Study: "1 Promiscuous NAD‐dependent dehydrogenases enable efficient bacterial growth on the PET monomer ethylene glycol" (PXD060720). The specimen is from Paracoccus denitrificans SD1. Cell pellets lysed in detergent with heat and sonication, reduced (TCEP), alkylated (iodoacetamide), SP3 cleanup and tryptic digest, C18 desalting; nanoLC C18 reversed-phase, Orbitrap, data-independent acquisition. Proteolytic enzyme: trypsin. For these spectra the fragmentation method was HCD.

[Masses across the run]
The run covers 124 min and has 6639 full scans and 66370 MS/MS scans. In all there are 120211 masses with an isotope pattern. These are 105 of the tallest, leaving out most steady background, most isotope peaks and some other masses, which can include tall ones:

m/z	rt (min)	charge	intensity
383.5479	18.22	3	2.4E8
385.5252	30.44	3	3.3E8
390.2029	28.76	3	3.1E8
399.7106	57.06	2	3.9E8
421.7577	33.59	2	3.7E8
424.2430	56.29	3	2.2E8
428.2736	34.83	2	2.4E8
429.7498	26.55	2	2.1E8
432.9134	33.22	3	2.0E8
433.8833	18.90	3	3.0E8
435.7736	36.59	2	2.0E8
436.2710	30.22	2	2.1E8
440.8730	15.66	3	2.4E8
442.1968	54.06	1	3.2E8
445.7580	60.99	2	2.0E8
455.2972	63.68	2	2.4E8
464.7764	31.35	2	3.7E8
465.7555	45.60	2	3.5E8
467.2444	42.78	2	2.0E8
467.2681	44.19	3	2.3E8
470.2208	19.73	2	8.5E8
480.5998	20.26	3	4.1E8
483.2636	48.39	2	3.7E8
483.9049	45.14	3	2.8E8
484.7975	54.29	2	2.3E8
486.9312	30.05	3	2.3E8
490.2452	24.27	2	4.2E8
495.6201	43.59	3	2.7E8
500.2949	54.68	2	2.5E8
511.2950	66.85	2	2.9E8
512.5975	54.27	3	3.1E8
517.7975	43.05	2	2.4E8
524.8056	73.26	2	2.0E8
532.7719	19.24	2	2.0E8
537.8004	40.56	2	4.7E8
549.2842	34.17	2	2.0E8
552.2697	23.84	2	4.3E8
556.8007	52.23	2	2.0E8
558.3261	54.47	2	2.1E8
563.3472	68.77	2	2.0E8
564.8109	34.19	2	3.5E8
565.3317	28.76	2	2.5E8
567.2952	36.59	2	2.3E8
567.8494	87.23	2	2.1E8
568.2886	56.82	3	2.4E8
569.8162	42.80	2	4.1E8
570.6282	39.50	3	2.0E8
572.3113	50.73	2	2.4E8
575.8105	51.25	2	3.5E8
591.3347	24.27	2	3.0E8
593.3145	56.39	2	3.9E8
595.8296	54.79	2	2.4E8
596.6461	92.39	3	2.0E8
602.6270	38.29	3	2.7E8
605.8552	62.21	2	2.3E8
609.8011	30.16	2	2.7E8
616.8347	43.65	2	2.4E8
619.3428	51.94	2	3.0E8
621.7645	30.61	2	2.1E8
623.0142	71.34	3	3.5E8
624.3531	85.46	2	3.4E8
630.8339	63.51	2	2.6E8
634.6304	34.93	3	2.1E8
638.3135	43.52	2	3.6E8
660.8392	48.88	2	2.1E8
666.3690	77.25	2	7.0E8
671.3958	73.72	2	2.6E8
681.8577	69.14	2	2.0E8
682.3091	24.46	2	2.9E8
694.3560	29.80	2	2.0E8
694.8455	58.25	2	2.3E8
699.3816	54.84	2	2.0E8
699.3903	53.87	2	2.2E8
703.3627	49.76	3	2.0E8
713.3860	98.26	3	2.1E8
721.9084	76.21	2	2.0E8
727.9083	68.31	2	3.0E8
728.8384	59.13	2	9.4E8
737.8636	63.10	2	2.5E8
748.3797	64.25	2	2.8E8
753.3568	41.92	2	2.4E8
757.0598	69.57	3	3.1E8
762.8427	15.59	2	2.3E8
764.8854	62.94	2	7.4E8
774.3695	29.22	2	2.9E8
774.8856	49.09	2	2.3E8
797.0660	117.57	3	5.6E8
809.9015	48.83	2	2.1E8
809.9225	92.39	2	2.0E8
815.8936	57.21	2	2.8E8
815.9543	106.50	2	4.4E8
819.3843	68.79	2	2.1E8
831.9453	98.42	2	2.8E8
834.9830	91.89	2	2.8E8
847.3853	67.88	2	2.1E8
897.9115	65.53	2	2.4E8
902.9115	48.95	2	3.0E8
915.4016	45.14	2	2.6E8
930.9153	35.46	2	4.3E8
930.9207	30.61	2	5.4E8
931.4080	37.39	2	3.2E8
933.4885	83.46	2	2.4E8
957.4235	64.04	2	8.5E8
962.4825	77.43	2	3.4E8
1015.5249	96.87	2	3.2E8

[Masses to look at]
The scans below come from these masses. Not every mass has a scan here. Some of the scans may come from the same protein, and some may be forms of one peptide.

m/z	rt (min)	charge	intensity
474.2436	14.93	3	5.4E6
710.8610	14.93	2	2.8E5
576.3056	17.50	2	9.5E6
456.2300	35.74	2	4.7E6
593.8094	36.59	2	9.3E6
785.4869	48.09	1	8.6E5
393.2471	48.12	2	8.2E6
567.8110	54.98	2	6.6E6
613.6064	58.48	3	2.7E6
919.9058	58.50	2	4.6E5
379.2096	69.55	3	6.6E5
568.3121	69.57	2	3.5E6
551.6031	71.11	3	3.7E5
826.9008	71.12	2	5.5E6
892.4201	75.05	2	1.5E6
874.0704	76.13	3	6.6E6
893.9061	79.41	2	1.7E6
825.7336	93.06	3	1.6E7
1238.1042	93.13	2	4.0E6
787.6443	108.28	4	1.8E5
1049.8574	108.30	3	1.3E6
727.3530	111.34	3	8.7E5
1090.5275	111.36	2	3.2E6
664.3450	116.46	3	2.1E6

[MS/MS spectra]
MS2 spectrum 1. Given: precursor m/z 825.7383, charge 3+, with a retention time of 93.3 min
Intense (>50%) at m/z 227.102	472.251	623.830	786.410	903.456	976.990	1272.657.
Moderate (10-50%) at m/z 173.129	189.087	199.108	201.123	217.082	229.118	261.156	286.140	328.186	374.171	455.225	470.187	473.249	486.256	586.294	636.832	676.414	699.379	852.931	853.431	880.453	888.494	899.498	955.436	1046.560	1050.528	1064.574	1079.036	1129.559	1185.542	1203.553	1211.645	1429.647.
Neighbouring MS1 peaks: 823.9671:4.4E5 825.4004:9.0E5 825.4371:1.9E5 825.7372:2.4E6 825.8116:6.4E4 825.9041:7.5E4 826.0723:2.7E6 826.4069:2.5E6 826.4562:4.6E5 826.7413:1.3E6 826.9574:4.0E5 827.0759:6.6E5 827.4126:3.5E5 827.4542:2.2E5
Assigned peaks:
- a2, 173.129
- internal TP, 199.108
- b2, 201.123
- internal PE, 227.102
- y2, 261.156
- internal IGD, 286.140
- internal PEF, 374.171
- y4-NH3, 455.225
- internal PEDQ, 470.187
- y4, 472.251
- b5, 486.256
- y5, 586.294
- y11++, 636.832
- y6, 699.379
- y7, 786.410
- y8, 899.498
- b9, 955.436
- y9, 1046.560
- b11-H2O, 1185.542
- b11, 1203.553
- y11, 1272.657
- b13, 1429.647
Match: ISIGDPEDQFTPEFLSLNPNNK
Confidence in the match: almost certain, 99%
From: Glutathione S-transferase, N-terminal domain (Pden_2264, A1B4B2)

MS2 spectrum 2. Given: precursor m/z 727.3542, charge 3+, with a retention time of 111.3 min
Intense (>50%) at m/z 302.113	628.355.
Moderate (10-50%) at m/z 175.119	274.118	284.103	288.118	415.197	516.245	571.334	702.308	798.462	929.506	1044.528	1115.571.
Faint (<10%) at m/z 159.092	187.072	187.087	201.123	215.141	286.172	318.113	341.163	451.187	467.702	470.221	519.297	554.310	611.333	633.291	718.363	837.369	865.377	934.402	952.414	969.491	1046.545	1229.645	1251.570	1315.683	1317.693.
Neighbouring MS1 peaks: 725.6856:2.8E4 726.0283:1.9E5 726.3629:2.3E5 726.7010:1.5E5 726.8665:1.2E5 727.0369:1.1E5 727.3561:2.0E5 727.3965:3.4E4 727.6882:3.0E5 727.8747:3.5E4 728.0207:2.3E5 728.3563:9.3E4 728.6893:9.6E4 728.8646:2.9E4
Assigned peaks:
- imm. W, 159.092
- y1, 175.119
- internal GE, 187.072
- internal SI, 201.123
- internal IT, 215.141
- a2, 274.118
- b2-H2O, 284.103
- y4++, 286.172
- internal TGE, 288.118
- b2, 302.113
- internal ADM, 318.113
- internal GPW, 341.163
- b3, 415.197
- b4, 516.245
- y4-NH3, 554.310
- y4, 571.334
- y5-NH3, 611.333
- y5, 628.355
- b6, 702.308
- y7, 798.462
- b7, 865.377
- y8, 929.506
- b8-H2O, 934.402
- b8, 952.414
- y9, 1044.528
- y10, 1115.571
- y12, 1315.683
Match: DWITGEYSIADMAVGPWLR
Confidence in the match: almost certain, 99%
From: Glutathione S-transferase, N-terminal domain (Pden_2264, A1B4B2)

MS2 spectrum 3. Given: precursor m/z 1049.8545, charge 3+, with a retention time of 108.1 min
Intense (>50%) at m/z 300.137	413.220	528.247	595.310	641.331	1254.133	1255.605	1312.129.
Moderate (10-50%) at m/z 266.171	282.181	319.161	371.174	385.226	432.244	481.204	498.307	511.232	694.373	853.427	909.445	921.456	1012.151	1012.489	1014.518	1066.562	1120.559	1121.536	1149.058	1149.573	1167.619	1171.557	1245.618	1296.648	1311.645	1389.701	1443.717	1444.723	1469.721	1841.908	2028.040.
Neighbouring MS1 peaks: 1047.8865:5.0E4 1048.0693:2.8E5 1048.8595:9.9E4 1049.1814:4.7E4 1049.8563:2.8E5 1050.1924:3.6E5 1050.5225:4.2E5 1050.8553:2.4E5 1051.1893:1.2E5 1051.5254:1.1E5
Assigned peaks:
- b3, 282.181
- internal PAM, 300.137
- y3, 319.161
- a4, 385.226
- b4, 413.220
- y4, 432.244
- internal PNGPD, 481.204
- internal PAMID, 528.247
- y5, 595.310
- b6, 641.331
- y6, 694.373
- b9, 909.445
- y17++, 921.456
- y10, 1066.562
- b11, 1121.536
- y11, 1167.619
- y24-NH3++, 1245.618
- y24++, 1254.133
- y12, 1296.648
- y25++, 1311.645
- y13, 1443.717
- y17, 1841.908
Match: IPAMIDPNGPDGKPMGLFETGAMLVYLGDK
Confidence in the match: almost certain, 99%
From: Glutathione S-transferase, N-terminal domain (Pden_2264, A1B4B2)

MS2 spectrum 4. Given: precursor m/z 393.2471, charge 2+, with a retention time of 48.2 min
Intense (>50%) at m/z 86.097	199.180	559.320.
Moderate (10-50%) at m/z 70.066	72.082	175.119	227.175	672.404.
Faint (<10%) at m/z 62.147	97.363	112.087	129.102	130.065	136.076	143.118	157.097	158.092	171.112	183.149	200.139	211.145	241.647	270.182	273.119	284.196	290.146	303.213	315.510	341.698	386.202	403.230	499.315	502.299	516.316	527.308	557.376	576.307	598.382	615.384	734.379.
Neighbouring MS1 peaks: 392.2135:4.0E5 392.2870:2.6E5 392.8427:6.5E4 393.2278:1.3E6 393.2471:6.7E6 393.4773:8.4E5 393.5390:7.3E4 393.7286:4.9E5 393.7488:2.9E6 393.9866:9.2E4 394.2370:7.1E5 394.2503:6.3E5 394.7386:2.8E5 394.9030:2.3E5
Assigned peaks:
- imm. V, 72.082
- imm. L/I, 86.097
- imm. R-NH3, 112.087
- internal GV-CO, 129.102
- internal LG-CO, 143.118
- internal GV, 157.097
- y1-NH3, 158.092
- internal LG, 171.112
- y1, 175.119
- a2, 199.180
- b2, 227.175
- internal LGV, 270.182
- y2-NH3, 273.119
- b3, 284.196
- y2, 290.146
- y3-NH3, 386.202
- y3, 403.230
- y4, 502.299
- y5, 559.320
- y6, 672.404
Match: LLGVLDR
Confidence in the match: almost certain, 99%
From: Glutathione S-transferase, N-terminal domain (Pden_2264, A1B4B2)

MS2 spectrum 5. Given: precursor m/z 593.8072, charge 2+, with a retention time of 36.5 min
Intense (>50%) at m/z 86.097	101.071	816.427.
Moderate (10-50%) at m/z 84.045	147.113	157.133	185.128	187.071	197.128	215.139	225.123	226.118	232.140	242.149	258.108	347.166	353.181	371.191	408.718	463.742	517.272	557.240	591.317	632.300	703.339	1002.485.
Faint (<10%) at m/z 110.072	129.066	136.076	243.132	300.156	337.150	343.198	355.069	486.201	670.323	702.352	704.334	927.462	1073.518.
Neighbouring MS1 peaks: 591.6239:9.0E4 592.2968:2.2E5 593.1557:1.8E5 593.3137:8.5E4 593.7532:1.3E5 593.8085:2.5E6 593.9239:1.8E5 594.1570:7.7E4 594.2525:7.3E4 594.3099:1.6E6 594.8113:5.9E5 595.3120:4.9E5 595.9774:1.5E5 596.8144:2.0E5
Assigned peaks:
- imm. E-H2O, 84.045
- imm. L/I, 86.097
- imm. Q, 101.071
- y1, 147.113
- internal AI-CO, 157.133
- internal AI, 185.128
- a2, 215.139
- b2-H2O, 225.123
- internal QP, 226.118
- internal LQ, 242.149
- b2, 243.132
- a3, 343.198
- b3-H2O, 353.181
- b3, 371.191
- y7++, 408.718
- y8-H2O++, 463.742
- internal PQME, 486.201
- internal PQMEA, 557.240
- y5, 591.317
- internal PQMEAI, 670.323
- y6-NH3, 702.352
- y7, 816.427
- y8-NH3, 927.462
Match: ELQPQMEAIK
Confidence in the match: highly likely, 90%
From: Membrane protein insertase YidC (yidC, A1B0E4)

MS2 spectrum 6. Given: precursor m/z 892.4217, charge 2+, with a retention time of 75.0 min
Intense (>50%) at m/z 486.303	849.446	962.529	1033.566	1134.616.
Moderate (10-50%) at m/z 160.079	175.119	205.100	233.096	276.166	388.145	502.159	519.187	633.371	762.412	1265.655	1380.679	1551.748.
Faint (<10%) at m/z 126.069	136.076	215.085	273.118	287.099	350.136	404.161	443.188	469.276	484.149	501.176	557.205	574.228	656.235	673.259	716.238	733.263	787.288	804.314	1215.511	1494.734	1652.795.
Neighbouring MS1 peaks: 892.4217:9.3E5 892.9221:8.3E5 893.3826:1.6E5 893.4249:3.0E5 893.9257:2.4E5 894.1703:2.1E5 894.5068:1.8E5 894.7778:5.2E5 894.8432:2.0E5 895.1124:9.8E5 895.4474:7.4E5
Assigned peaks:
- y1, 175.119
- a2, 205.100
- b2-H2O, 215.085
- b2, 233.096
- internal TGN, 273.118
- y2, 276.166
- internal GND, 287.099
- internal TGND, 388.145
- b4, 404.161
- y4-NH3, 469.276
- y4, 486.303
- b5-H2O, 501.176
- b5-NH3, 502.159
- b5, 519.187
- y5, 633.371
- b7-H2O, 733.263
- y6, 762.412
- y7, 849.446
- y8, 962.529
- y9, 1033.566
- y10, 1134.616
- y11, 1265.655
- y12, 1380.679
- y13, 1494.734
- y14, 1551.748
- y15, 1652.795
Match: MTGNDMTALSEFPITR
Confidence in the match: almost certain, 99%
From: Glutathione S-transferase, N-terminal domain (Pden_2264, A1B4B2)

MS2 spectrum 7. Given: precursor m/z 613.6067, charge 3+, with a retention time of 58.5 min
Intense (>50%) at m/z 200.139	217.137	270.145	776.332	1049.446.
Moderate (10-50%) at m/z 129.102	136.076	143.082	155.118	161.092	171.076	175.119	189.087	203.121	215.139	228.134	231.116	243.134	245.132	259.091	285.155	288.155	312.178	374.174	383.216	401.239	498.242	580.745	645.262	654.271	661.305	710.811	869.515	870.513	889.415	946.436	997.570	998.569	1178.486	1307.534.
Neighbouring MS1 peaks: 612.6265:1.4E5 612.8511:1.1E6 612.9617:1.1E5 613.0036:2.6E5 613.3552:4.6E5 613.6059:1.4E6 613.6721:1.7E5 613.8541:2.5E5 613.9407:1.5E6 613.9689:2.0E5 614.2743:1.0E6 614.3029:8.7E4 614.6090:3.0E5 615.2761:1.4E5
Assigned peaks:
- imm. Y, 136.076
- a2, 161.092
- b2-H2O, 171.076
- y1, 175.119
- b2, 189.087
- internal VM-CO, 203.121
- internal LE-CO, 215.139
- internal ML-CO, 217.137
- internal VM, 231.116
- internal LE, 243.134
- internal ML, 245.132
- internal EE, 259.091
- b3-H2O, 270.145
- b3, 288.155
- y2, 312.178
- internal MLE, 374.174
- y3, 383.216
- y4, 498.242
- y10-H2O++, 580.745
- y11-H2O++, 645.262
- y11++, 654.271
- y5, 661.305
- y12++, 710.811
- y6, 776.332
- y7, 889.415
- y8, 946.436
- y9, 1049.446
- y11, 1307.534
Match: TSVMLEECGLDYDAHR
Confidence in the match: highly likely, 90%
From: Glutathione S-transferase, N-terminal domain (Pden_2264, A1B4B2)

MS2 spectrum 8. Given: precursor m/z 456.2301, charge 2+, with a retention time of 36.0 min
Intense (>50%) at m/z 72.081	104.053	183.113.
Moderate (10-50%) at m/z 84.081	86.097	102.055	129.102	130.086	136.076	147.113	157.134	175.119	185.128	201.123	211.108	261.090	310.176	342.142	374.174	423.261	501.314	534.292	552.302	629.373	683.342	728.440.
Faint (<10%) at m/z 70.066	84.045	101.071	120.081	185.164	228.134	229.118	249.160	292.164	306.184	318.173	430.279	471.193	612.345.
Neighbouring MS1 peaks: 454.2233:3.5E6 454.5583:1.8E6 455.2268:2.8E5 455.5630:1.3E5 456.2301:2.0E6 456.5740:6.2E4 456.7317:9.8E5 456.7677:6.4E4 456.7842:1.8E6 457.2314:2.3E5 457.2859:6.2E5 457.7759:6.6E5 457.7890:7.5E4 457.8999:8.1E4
Assigned peaks:
- imm. V, 72.081
- imm. E-H2O, 84.045
- imm. K-NH3, 84.081
- imm. L/I, 86.097
- a1, 102.055
- imm. M, 104.053
- y1-H2O, 129.102
- y1-NH3, 130.086
- imm. Y, 136.076
- y1, 147.113
- a2, 201.123
- b2-H2O, 211.108
- b2, 229.118
- internal ME, 261.090
- y2-H2O, 292.164
- y2, 310.176
- internal MEL, 374.174
- y3, 423.261
- b4-H2O, 471.193
- y4-H2O, 534.292
- y4, 552.302
- y5, 683.342
Match: EVMELYK
Confidence in the match: almost certain, 99%
From: Membrane protein insertase YidC (yidC, A1B0E4)
Looks chimeric with: ALVQAAALR, 2+, precursor 456.78. Ions: y1 175.119, b2 185.128, y4 430.279, y5 501.314, y6 629.373, y7 728.440

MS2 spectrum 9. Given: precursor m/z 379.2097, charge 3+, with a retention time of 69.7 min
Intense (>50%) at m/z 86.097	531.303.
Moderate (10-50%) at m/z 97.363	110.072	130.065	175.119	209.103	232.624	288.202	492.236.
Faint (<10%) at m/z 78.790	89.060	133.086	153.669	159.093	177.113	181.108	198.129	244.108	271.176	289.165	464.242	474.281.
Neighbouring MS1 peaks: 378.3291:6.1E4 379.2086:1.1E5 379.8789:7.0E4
Assigned peaks:
- imm. L/I, 86.097
- imm. H, 110.072
- imm. W, 159.093
- y1, 175.119
- a2, 181.108
- b2, 209.103
- internal GW, 244.108
- y2-NH3, 271.176
- y2, 288.202
- a4, 464.242
- y3, 474.281
- b4, 492.236
- y4, 531.303
Match: HAPWIGWIR
Confidence in the match: almost certain, 99%
From: Membrane protein insertase YidC (yidC, A1B0E4)

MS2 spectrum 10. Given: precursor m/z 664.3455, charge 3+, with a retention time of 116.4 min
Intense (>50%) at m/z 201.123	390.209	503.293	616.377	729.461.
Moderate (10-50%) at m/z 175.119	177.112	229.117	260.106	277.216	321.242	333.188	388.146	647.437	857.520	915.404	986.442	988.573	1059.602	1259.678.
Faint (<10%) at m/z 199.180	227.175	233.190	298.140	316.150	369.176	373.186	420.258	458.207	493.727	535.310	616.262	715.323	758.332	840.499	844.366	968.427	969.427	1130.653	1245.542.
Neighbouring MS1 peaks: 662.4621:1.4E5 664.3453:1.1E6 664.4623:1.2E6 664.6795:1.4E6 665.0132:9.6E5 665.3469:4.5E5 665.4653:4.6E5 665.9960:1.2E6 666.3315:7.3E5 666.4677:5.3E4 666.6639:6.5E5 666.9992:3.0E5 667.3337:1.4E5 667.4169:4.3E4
Assigned peaks: -
Match: unknown

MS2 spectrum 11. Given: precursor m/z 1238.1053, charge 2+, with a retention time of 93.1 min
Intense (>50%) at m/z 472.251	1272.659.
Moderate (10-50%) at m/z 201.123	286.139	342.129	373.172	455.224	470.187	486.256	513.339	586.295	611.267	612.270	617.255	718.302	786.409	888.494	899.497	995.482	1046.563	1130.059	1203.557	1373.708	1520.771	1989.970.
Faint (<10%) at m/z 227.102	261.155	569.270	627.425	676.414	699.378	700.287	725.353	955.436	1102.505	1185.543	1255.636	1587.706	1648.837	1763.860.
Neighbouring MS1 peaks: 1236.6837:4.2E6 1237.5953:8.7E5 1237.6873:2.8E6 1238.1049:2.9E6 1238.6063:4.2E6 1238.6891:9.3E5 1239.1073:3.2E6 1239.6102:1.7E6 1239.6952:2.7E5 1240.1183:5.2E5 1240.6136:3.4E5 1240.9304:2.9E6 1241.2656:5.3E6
The same neutral mass as scan 1, in a different charge state and at about the same time. The peaks in common include that scan's y2, y4, y5, y6, y7, y8, y9 and y11.
Assigned peaks:
- b2, 201.123
- internal PE, 227.102
- y2, 261.155
- internal IGD, 286.139
- internal DPE, 342.129
- internal SIGD, 373.172
- y4-NH3, 455.224
- internal PEDQ, 470.187
- y4, 472.251
- b5, 486.256
- y5-NH3, 569.270
- y5, 586.295
- internal PEDQF, 617.255
- y6, 699.378
- internal PEDQFT, 718.302
- y7, 786.409
- y8, 899.497
- b9, 955.436
- y17++, 995.482
- y9, 1046.563
- b10, 1102.505
- b11-H2O, 1185.543
- b11, 1203.557
- y11-NH3, 1255.636
- y11, 1272.659
- y12, 1373.708
- y13, 1520.771
- y14, 1648.837
- y15, 1763.860
- y17, 1989.970
Match: ISIGDPEDQFTPEFLSLNPNNK
Confidence in the match: almost certain, 99%
From: Glutathione S-transferase, N-terminal domain (Pden_2264, A1B4B2)

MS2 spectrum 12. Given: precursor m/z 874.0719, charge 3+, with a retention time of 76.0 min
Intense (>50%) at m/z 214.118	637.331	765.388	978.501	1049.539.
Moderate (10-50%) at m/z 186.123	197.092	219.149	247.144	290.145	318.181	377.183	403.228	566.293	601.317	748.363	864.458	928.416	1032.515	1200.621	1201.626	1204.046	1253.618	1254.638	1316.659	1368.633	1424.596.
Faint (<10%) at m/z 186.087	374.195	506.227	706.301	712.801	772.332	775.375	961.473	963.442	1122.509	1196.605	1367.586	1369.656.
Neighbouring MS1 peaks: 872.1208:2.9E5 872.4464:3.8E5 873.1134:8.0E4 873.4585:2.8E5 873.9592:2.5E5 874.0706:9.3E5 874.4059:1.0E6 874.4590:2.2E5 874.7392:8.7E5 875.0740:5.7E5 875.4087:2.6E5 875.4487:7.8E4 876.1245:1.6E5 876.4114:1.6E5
Assigned peaks:
- internal AN, 186.087
- a2, 186.123
- b2-NH3, 197.092
- b2, 214.118
- y2, 290.145
- y6-H2O++, 374.195
- b3, 377.183
- y3, 403.228
- b4, 506.227
- y4, 566.293
- y5, 637.331
- b6, 706.301
- b13++, 712.801
- y6-NH3, 748.363
- y6, 765.388
- y7, 864.458
- b17++, 928.416
- y8-NH3, 961.473
- b8, 963.442
- y8, 978.501
- y9-NH3, 1032.515
- y9, 1049.539
- y20++, 1122.509
- y10, 1196.605
- y21++, 1204.046
- y11, 1253.618
- b12, 1367.586
- y12, 1368.633
- b13, 1424.596
Match: VNYEAEKETGMDGFANVQAYLDR
Confidence in the match: almost certain, 99%
From: Glutathione S-transferase, N-terminal domain (Pden_2264, A1B4B2)

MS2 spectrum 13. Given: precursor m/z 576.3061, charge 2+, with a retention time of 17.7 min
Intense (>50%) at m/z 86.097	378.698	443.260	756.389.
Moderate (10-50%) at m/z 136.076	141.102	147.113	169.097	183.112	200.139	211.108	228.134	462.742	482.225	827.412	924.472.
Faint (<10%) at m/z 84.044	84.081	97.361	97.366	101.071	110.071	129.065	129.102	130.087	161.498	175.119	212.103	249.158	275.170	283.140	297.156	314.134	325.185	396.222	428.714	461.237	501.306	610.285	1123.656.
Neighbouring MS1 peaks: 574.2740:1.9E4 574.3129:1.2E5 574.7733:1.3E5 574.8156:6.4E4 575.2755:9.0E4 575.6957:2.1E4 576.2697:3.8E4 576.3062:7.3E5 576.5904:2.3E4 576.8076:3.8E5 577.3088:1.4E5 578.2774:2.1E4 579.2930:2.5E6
Assigned peaks:
- imm. Q-NH3, 84.044
- imm. K-NH3, 84.081
- imm. L/I, 86.097
- imm. Q, 101.071
- y1-H2O, 129.102
- y1-NH3, 130.087
- internal PA-CO, 141.102
- y1, 147.113
- internal PA, 169.097
- a2, 200.139
- b2-NH3, 211.108
- internal NP, 212.103
- b2, 228.134
- y2, 275.170
- internal NPA, 283.140
- internal PAQ, 297.156
- internal PTD, 314.134
- b3, 325.185
- y7++, 378.698
- b4, 396.222
- y4, 443.260
- y9++, 462.742
- internal PAPTD, 482.225
- internal PTDPAQ, 610.285
- y7, 756.389
- y8, 827.412
- y9, 924.472
Match: LNPAPTDPAQK
Confidence in the match: almost certain, 99%
From: Membrane protein insertase YidC (yidC, A1B0E4)

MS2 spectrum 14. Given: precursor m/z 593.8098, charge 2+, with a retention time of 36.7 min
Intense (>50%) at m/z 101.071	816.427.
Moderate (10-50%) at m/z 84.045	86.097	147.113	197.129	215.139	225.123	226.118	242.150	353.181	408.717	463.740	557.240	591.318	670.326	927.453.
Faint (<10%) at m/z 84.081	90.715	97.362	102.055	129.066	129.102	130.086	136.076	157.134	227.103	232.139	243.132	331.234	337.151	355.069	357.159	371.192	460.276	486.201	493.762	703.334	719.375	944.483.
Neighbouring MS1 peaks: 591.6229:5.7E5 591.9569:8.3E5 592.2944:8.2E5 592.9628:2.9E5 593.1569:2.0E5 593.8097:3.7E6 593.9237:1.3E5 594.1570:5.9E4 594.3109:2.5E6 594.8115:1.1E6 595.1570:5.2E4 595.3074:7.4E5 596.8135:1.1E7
Same precursor as scan 5 and at about the same time. Shared peaks include scan 5's b2, b3, y1, y5, y7 and y7++.
Assigned peaks:
- imm. E-H2O, 84.045
- imm. K-NH3, 84.081
- imm. L/I, 86.097
- imm. Q, 101.071
- a1, 102.055
- y1-H2O, 129.102
- y1-NH3, 130.086
- y1, 147.113
- a2, 215.139
- b2-H2O, 225.123
- internal QP, 226.118
- internal LQ, 242.150
- b2, 243.132
- y3, 331.234
- b3-H2O, 353.181
- internal PQM, 357.159
- b3, 371.192
- y7++, 408.717
- y4, 460.276
- y8-H2O++, 463.740
- internal PQME, 486.201
- internal PQMEA, 557.240
- y5, 591.318
- internal PQMEAI, 670.326
- y6, 719.375
- y7, 816.427
- y8-NH3, 927.453
- y8, 944.483
Match: ELQPQMEAIK
Confidence in the match: almost certain, 99%
From: Membrane protein insertase YidC (yidC, A1B0E4)

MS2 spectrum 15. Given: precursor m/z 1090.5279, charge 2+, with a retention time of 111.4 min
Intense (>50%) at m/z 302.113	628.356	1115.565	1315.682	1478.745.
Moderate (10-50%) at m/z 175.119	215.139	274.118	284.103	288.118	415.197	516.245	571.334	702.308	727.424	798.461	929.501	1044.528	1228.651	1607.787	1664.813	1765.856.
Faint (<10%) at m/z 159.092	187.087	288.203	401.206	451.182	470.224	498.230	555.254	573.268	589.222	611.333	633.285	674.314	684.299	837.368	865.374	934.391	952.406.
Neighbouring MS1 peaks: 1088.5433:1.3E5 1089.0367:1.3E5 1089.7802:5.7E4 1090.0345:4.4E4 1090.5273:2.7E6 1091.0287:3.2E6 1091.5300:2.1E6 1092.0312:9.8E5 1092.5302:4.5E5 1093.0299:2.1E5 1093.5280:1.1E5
The same neutral mass as scan 2, in a different charge state and at about the same time. Shared peaks include scan 2's y1, y4, y5, y7, y8, y9, y10 and y12.
Assigned peaks:
- imm. W, 159.092
- y1, 175.119
- internal IT, 215.139
- a2, 274.118
- b2-H2O, 284.103
- internal TGE, 288.118
- y2, 288.203
- b2, 302.113
- internal ITGE, 401.206
- b3, 415.197
- internal TGEY, 451.182
- b4-H2O, 498.230
- b4, 516.245
- b5-H2O, 555.254
- y4, 571.334
- b5, 573.268
- y5-NH3, 611.333
- y5, 628.356
- a6, 674.314
- b6-H2O, 684.299
- b6, 702.308
- y6, 727.424
- y7, 798.461
- b7, 865.374
- y8, 929.501
- b8-H2O, 934.391
- b8, 952.406
- y9, 1044.528
- y10, 1115.565
- y11, 1228.651
- y12, 1315.682
- y13, 1478.745
- y14, 1607.787
- y15, 1664.813
- y16, 1765.856
Match: DWITGEYSIADMAVGPWLR
Confidence in the match: almost certain, 99%
From: Glutathione S-transferase, N-terminal domain (Pden_2264, A1B4B2)

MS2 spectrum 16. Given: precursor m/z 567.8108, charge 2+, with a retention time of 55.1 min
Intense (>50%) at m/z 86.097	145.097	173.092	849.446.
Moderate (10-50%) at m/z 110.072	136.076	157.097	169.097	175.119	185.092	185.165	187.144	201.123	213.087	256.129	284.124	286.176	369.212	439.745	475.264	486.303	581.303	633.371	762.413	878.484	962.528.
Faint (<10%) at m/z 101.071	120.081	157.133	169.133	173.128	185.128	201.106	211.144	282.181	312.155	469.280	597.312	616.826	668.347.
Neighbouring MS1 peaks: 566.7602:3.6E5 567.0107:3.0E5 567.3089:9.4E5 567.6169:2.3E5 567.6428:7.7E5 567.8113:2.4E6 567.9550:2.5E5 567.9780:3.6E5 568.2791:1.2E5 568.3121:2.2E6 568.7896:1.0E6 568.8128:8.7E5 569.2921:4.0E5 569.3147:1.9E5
Compared with scan 6, this peptide measures about 649.22 Da lighter. Recurring here: scan 6's y1, y4, y5, y6, y7 and y8.
Assigned peaks:
- imm. L/I, 86.097
- imm. F, 120.081
- a2, 145.097
- internal AL-CO, 157.133
- b2, 173.092
- internal LS-CO, 173.128
- y1, 175.119
- internal AL, 185.128
- internal LS, 201.123
- internal PI, 211.144
- b3, 286.176
- y4-NH3, 469.280
- y4, 486.303
- y5, 633.371
- y6, 762.413
- y7, 849.446
- y8, 962.528
Match: TALSEFPITR
Confidence in the match: almost certain, 99%
From: Glutathione S-transferase, N-terminal domain (Pden_2264, A1B4B2)

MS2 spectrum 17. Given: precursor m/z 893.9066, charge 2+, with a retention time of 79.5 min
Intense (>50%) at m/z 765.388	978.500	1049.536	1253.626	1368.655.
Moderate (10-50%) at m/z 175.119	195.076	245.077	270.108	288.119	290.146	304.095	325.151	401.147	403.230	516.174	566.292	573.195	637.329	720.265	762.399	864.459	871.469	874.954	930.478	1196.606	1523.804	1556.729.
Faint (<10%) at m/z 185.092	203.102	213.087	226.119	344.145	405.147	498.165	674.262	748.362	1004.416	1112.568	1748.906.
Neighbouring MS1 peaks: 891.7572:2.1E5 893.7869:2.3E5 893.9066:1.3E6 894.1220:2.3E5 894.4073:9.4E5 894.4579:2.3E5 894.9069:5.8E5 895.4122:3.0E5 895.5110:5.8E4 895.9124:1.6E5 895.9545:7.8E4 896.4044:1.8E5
Relative to scan 12, this peptide measures about 833.40 Da lighter. Recurring here: scan 12's y5, y6, y7, y8, y9, y10, y11 and y12.
Assigned peaks:
- y1, 175.119
- a2, 203.102
- b2-H2O, 213.087
- b3-H2O, 270.108
- b3, 288.119
- y2, 290.146
- internal GMD, 304.095
- b4-H2O, 401.147
- y3, 403.230
- internal TGMD, 405.147
- b5-H2O, 516.174
- y4, 566.292
- b6-H2O, 573.195
- y5, 637.329
- b7-H2O, 720.265
- y6-NH3, 748.362
- y6, 765.388
- y7, 864.459
- y8, 978.500
- b10-H2O, 1004.416
- y9, 1049.536
- y10, 1196.606
- y11, 1253.626
- y12, 1368.655
- y14, 1556.729
Match: ETGMDGFANVQAYLDR
Confidence in the match: almost certain, 99%
From: Glutathione S-transferase, N-terminal domain (Pden_2264, A1B4B2)
Looks chimeric with: EDVLGAAFQPQPLTGHFPQETQLR, 3+, precursor 893.79. Ions: b2 245.077, b3 344.145, y7 871.469, y13 1523.804, y15 1748.906

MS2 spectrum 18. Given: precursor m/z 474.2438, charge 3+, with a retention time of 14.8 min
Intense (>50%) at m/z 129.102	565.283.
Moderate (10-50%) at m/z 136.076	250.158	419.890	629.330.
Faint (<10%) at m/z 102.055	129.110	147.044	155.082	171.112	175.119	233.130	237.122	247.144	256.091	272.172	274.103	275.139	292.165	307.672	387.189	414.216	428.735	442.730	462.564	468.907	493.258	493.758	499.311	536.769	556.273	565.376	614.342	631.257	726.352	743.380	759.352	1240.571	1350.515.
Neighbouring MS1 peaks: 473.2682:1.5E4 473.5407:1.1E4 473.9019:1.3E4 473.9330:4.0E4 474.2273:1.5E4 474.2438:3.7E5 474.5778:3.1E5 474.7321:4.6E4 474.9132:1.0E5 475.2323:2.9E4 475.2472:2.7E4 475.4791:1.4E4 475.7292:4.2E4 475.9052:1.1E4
Assigned peaks:
- imm. E, 102.055
- imm. Y, 136.076
- y1, 175.119
- y4++, 250.158
- internal GSE-H2O, 256.091
- y2, 272.172
- internal GSE, 274.103
- b2-NH3, 275.139
- b2, 292.165
- y5++, 307.672
- internal GSEI, 387.189
- y11+++, 419.890
- y7++, 428.735
- y8++, 493.258
- y8++ isotope, 493.758
- y4, 499.311
- y9++, 536.769
- y10-H2O++, 556.273
- y10++, 565.283
- y5, 614.342
- y11++, 629.330
- y6-NH3, 726.352
- y6, 743.380
Match: YKGSEIEDARPR
Confidence in the match: almost certain, 99%
From: Glutathione S-transferase, N-terminal domain (Pden_2264, A1B4B2)

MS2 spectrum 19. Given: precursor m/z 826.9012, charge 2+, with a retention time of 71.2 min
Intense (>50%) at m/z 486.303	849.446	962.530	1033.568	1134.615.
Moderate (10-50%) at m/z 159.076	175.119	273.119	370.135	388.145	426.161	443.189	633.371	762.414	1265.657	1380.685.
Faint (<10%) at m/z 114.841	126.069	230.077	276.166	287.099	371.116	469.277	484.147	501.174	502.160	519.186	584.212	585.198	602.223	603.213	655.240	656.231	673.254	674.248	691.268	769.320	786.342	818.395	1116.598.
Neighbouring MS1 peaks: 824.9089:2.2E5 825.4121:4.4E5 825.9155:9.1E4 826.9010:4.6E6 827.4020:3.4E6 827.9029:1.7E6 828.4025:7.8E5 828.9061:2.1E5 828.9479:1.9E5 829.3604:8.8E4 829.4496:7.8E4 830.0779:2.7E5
Relative to scan 6, the neutral mass is about 131.04 Da lighter. Recurring here: scan 6's y5, y6, y7, y8, y9, y10, y11 and y12. Shifted by that mass: scan 6's b4 to 273.119 (b3 here), b5 to 388.145 (b4 here).
Assigned peaks:
- b2, 159.076
- y1, 175.119
- internal ND, 230.077
- b3, 273.119
- y2, 276.166
- internal GND, 287.099
- b4-H2O, 370.135
- b4-NH3, 371.116
- b4, 388.145
- y4-NH3, 469.277
- y4, 486.303
- b5-H2O, 501.174
- b5-NH3, 502.160
- b5, 519.186
- b6-H2O, 602.223
- b6-NH3, 603.213
- y5, 633.371
- b7-H2O, 673.254
- b7-NH3, 674.248
- b7, 691.268
- y6, 762.414
- b8-H2O, 786.342
- p-NH3++, 818.395
- y7, 849.446
- y8, 962.530
- y9, 1033.568
- y10-H2O, 1116.598
- y10, 1134.615
- y11, 1265.657
- y12, 1380.685
Match: TGNDMTALSEFPITR
Confidence in the match: almost certain, 99%
From: Glutathione S-transferase, N-terminal domain (Pden_2264, A1B4B2)

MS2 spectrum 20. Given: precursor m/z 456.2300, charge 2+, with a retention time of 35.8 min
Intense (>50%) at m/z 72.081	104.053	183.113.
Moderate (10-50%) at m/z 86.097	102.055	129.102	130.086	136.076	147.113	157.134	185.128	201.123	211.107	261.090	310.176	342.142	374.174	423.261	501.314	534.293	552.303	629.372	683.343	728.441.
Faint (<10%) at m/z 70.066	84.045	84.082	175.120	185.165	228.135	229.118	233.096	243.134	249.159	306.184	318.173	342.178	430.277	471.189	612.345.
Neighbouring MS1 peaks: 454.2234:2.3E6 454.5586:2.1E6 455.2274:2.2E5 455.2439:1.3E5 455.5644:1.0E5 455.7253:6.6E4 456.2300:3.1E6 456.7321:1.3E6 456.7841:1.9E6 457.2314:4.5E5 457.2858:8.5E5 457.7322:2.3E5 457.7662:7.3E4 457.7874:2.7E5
Same precursor as scan 8 and at about the same time. Recurring here: that scan's b2, y1, y2, y3, y4 and y5.
Assigned peaks:
- imm. V, 72.081
- imm. E-H2O, 84.045
- imm. K-NH3, 84.082
- imm. L/I, 86.097
- a1, 102.055
- imm. M, 104.053
- y1-H2O, 129.102
- y1-NH3, 130.086
- imm. Y, 136.076
- y1, 147.113
- a2, 201.123
- b2-H2O, 211.107
- b2, 229.118
- internal ME-CO, 233.096
- internal EL, 243.134
- internal ME, 261.090
- y2, 310.176
- y5++, 342.178
- internal MEL, 374.174
- y3, 423.261
- b4-H2O, 471.189
- y4-H2O, 534.293
- y4, 552.303
- y5, 683.343
Match: EVMELYK
Confidence in the match: almost certain, 99%
From: Membrane protein insertase YidC (yidC, A1B0E4)
Looks chimeric with: ALVQAAALR, 2+, precursor 456.78. Ions: y1 175.120, b2 185.128, y4 430.277, y5 501.314, y6 629.372, y7 728.441

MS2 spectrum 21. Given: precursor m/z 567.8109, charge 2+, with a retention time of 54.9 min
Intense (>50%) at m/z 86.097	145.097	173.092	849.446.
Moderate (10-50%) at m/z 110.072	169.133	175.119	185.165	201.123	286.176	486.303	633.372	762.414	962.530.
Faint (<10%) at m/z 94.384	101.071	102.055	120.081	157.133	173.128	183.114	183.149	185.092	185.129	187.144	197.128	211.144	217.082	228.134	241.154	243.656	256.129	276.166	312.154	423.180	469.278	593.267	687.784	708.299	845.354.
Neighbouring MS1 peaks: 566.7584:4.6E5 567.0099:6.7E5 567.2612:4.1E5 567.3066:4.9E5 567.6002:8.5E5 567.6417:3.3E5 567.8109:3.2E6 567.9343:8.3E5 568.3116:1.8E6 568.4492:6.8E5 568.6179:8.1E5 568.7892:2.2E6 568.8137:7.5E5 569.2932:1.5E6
Same precursor as scan 16 and at about the same time. Recurring here: that scan's b2, b3, y1, y4, y5, y6, y7 and y8.
Assigned peaks:
- imm. L/I, 86.097
- imm. E, 102.055
- imm. F, 120.081
- a2, 145.097
- internal AL-CO, 157.133
- b2, 173.092
- internal LS-CO, 173.128
- y1, 175.119
- internal LS-H2O, 183.114
- internal PI-CO, 183.149
- internal AL, 185.129
- internal LS, 201.123
- internal PI, 211.144
- internal SE, 217.082
- y2, 276.166
- b3, 286.176
- y4-NH3, 469.278
- y4, 486.303
- y5, 633.372
- y6, 762.414
- y7, 849.446
- y8, 962.530
Match: TALSEFPITR
Confidence in the match: almost certain, 99%
From: Glutathione S-transferase, N-terminal domain (Pden_2264, A1B4B2)

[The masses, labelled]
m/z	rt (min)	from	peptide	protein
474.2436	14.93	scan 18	YKGSEIEDARPR	Glutathione S-transferase, N-terminal domain (A1B4B2)
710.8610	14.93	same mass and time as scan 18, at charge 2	YKGSEIEDARPR	Glutathione S-transferase, N-terminal domain (A1B4B2)
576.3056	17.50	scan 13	LNPAPTDPAQK	yidC
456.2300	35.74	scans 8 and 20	EVMELYK	yidC
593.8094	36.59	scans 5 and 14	ELQPQMEAIK	yidC
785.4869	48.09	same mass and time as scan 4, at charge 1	LLGVLDR	Glutathione S-transferase, N-terminal domain (A1B4B2)
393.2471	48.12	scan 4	LLGVLDR	Glutathione S-transferase, N-terminal domain (A1B4B2)
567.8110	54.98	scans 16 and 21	TALSEFPITR	Glutathione S-transferase, N-terminal domain (A1B4B2)
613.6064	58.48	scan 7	TSVMLEECGLDYDAHR	Glutathione S-transferase, N-terminal domain (A1B4B2)
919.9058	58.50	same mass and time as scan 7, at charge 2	TSVMLEECGLDYDAHR	Glutathione S-transferase, N-terminal domain (A1B4B2)
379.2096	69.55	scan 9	HAPWIGWIR	yidC
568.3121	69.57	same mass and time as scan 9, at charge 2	HAPWIGWIR	yidC
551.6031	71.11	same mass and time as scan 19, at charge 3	TGNDMTALSEFPITR	Glutathione S-transferase, N-terminal domain (A1B4B2)
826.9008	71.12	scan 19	TGNDMTALSEFPITR	Glutathione S-transferase, N-terminal domain (A1B4B2)
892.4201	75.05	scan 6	MTGNDMTALSEFPITR	Glutathione S-transferase, N-terminal domain (A1B4B2)
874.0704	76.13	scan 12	VNYEAEKETGMDGFANVQAYLDR	Glutathione S-transferase, N-terminal domain (A1B4B2)
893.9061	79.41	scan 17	ETGMDGFANVQAYLDR	Glutathione S-transferase, N-terminal domain (A1B4B2)
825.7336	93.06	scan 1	ISIGDPEDQFTPEFLSLNPNNK	Glutathione S-transferase, N-terminal domain (A1B4B2)
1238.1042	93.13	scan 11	ISIGDPEDQFTPEFLSLNPNNK	Glutathione S-transferase, N-terminal domain (A1B4B2)
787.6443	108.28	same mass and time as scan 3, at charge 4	IPAMIDPNGPDGKPMGLFETGAMLVYLGDK	Glutathione S-transferase, N-terminal domain (A1B4B2)
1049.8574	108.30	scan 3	IPAMIDPNGPDGKPMGLFETGAMLVYLGDK	Glutathione S-transferase, N-terminal domain (A1B4B2)
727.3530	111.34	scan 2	DWITGEYSIADMAVGPWLR	Glutathione S-transferase, N-terminal domain (A1B4B2)
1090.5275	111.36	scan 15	DWITGEYSIADMAVGPWLR	Glutathione S-transferase, N-terminal domain (A1B4B2)
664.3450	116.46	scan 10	unknown	-

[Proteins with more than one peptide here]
- Scans 1, 2, 3, 4, 6, 7, 11, 12, 15, 16, 17, 18, 19 and 21: 11 peptides of Glutathione S-transferase, N-terminal domain (Pden_2264, A1B4B2). These scans cover residues 1-16, 39-106, 145-156, 166-172, 178-196 and 200-222 of its 238 residues.
- Scans 5, 8, 9, 13, 14 and 20: 4 peptides of Membrane protein insertase YidC (yidC, A1B0E4). These scans cover residues 431-440, 453-459, 494-502 and 552-562 of its 635 residues.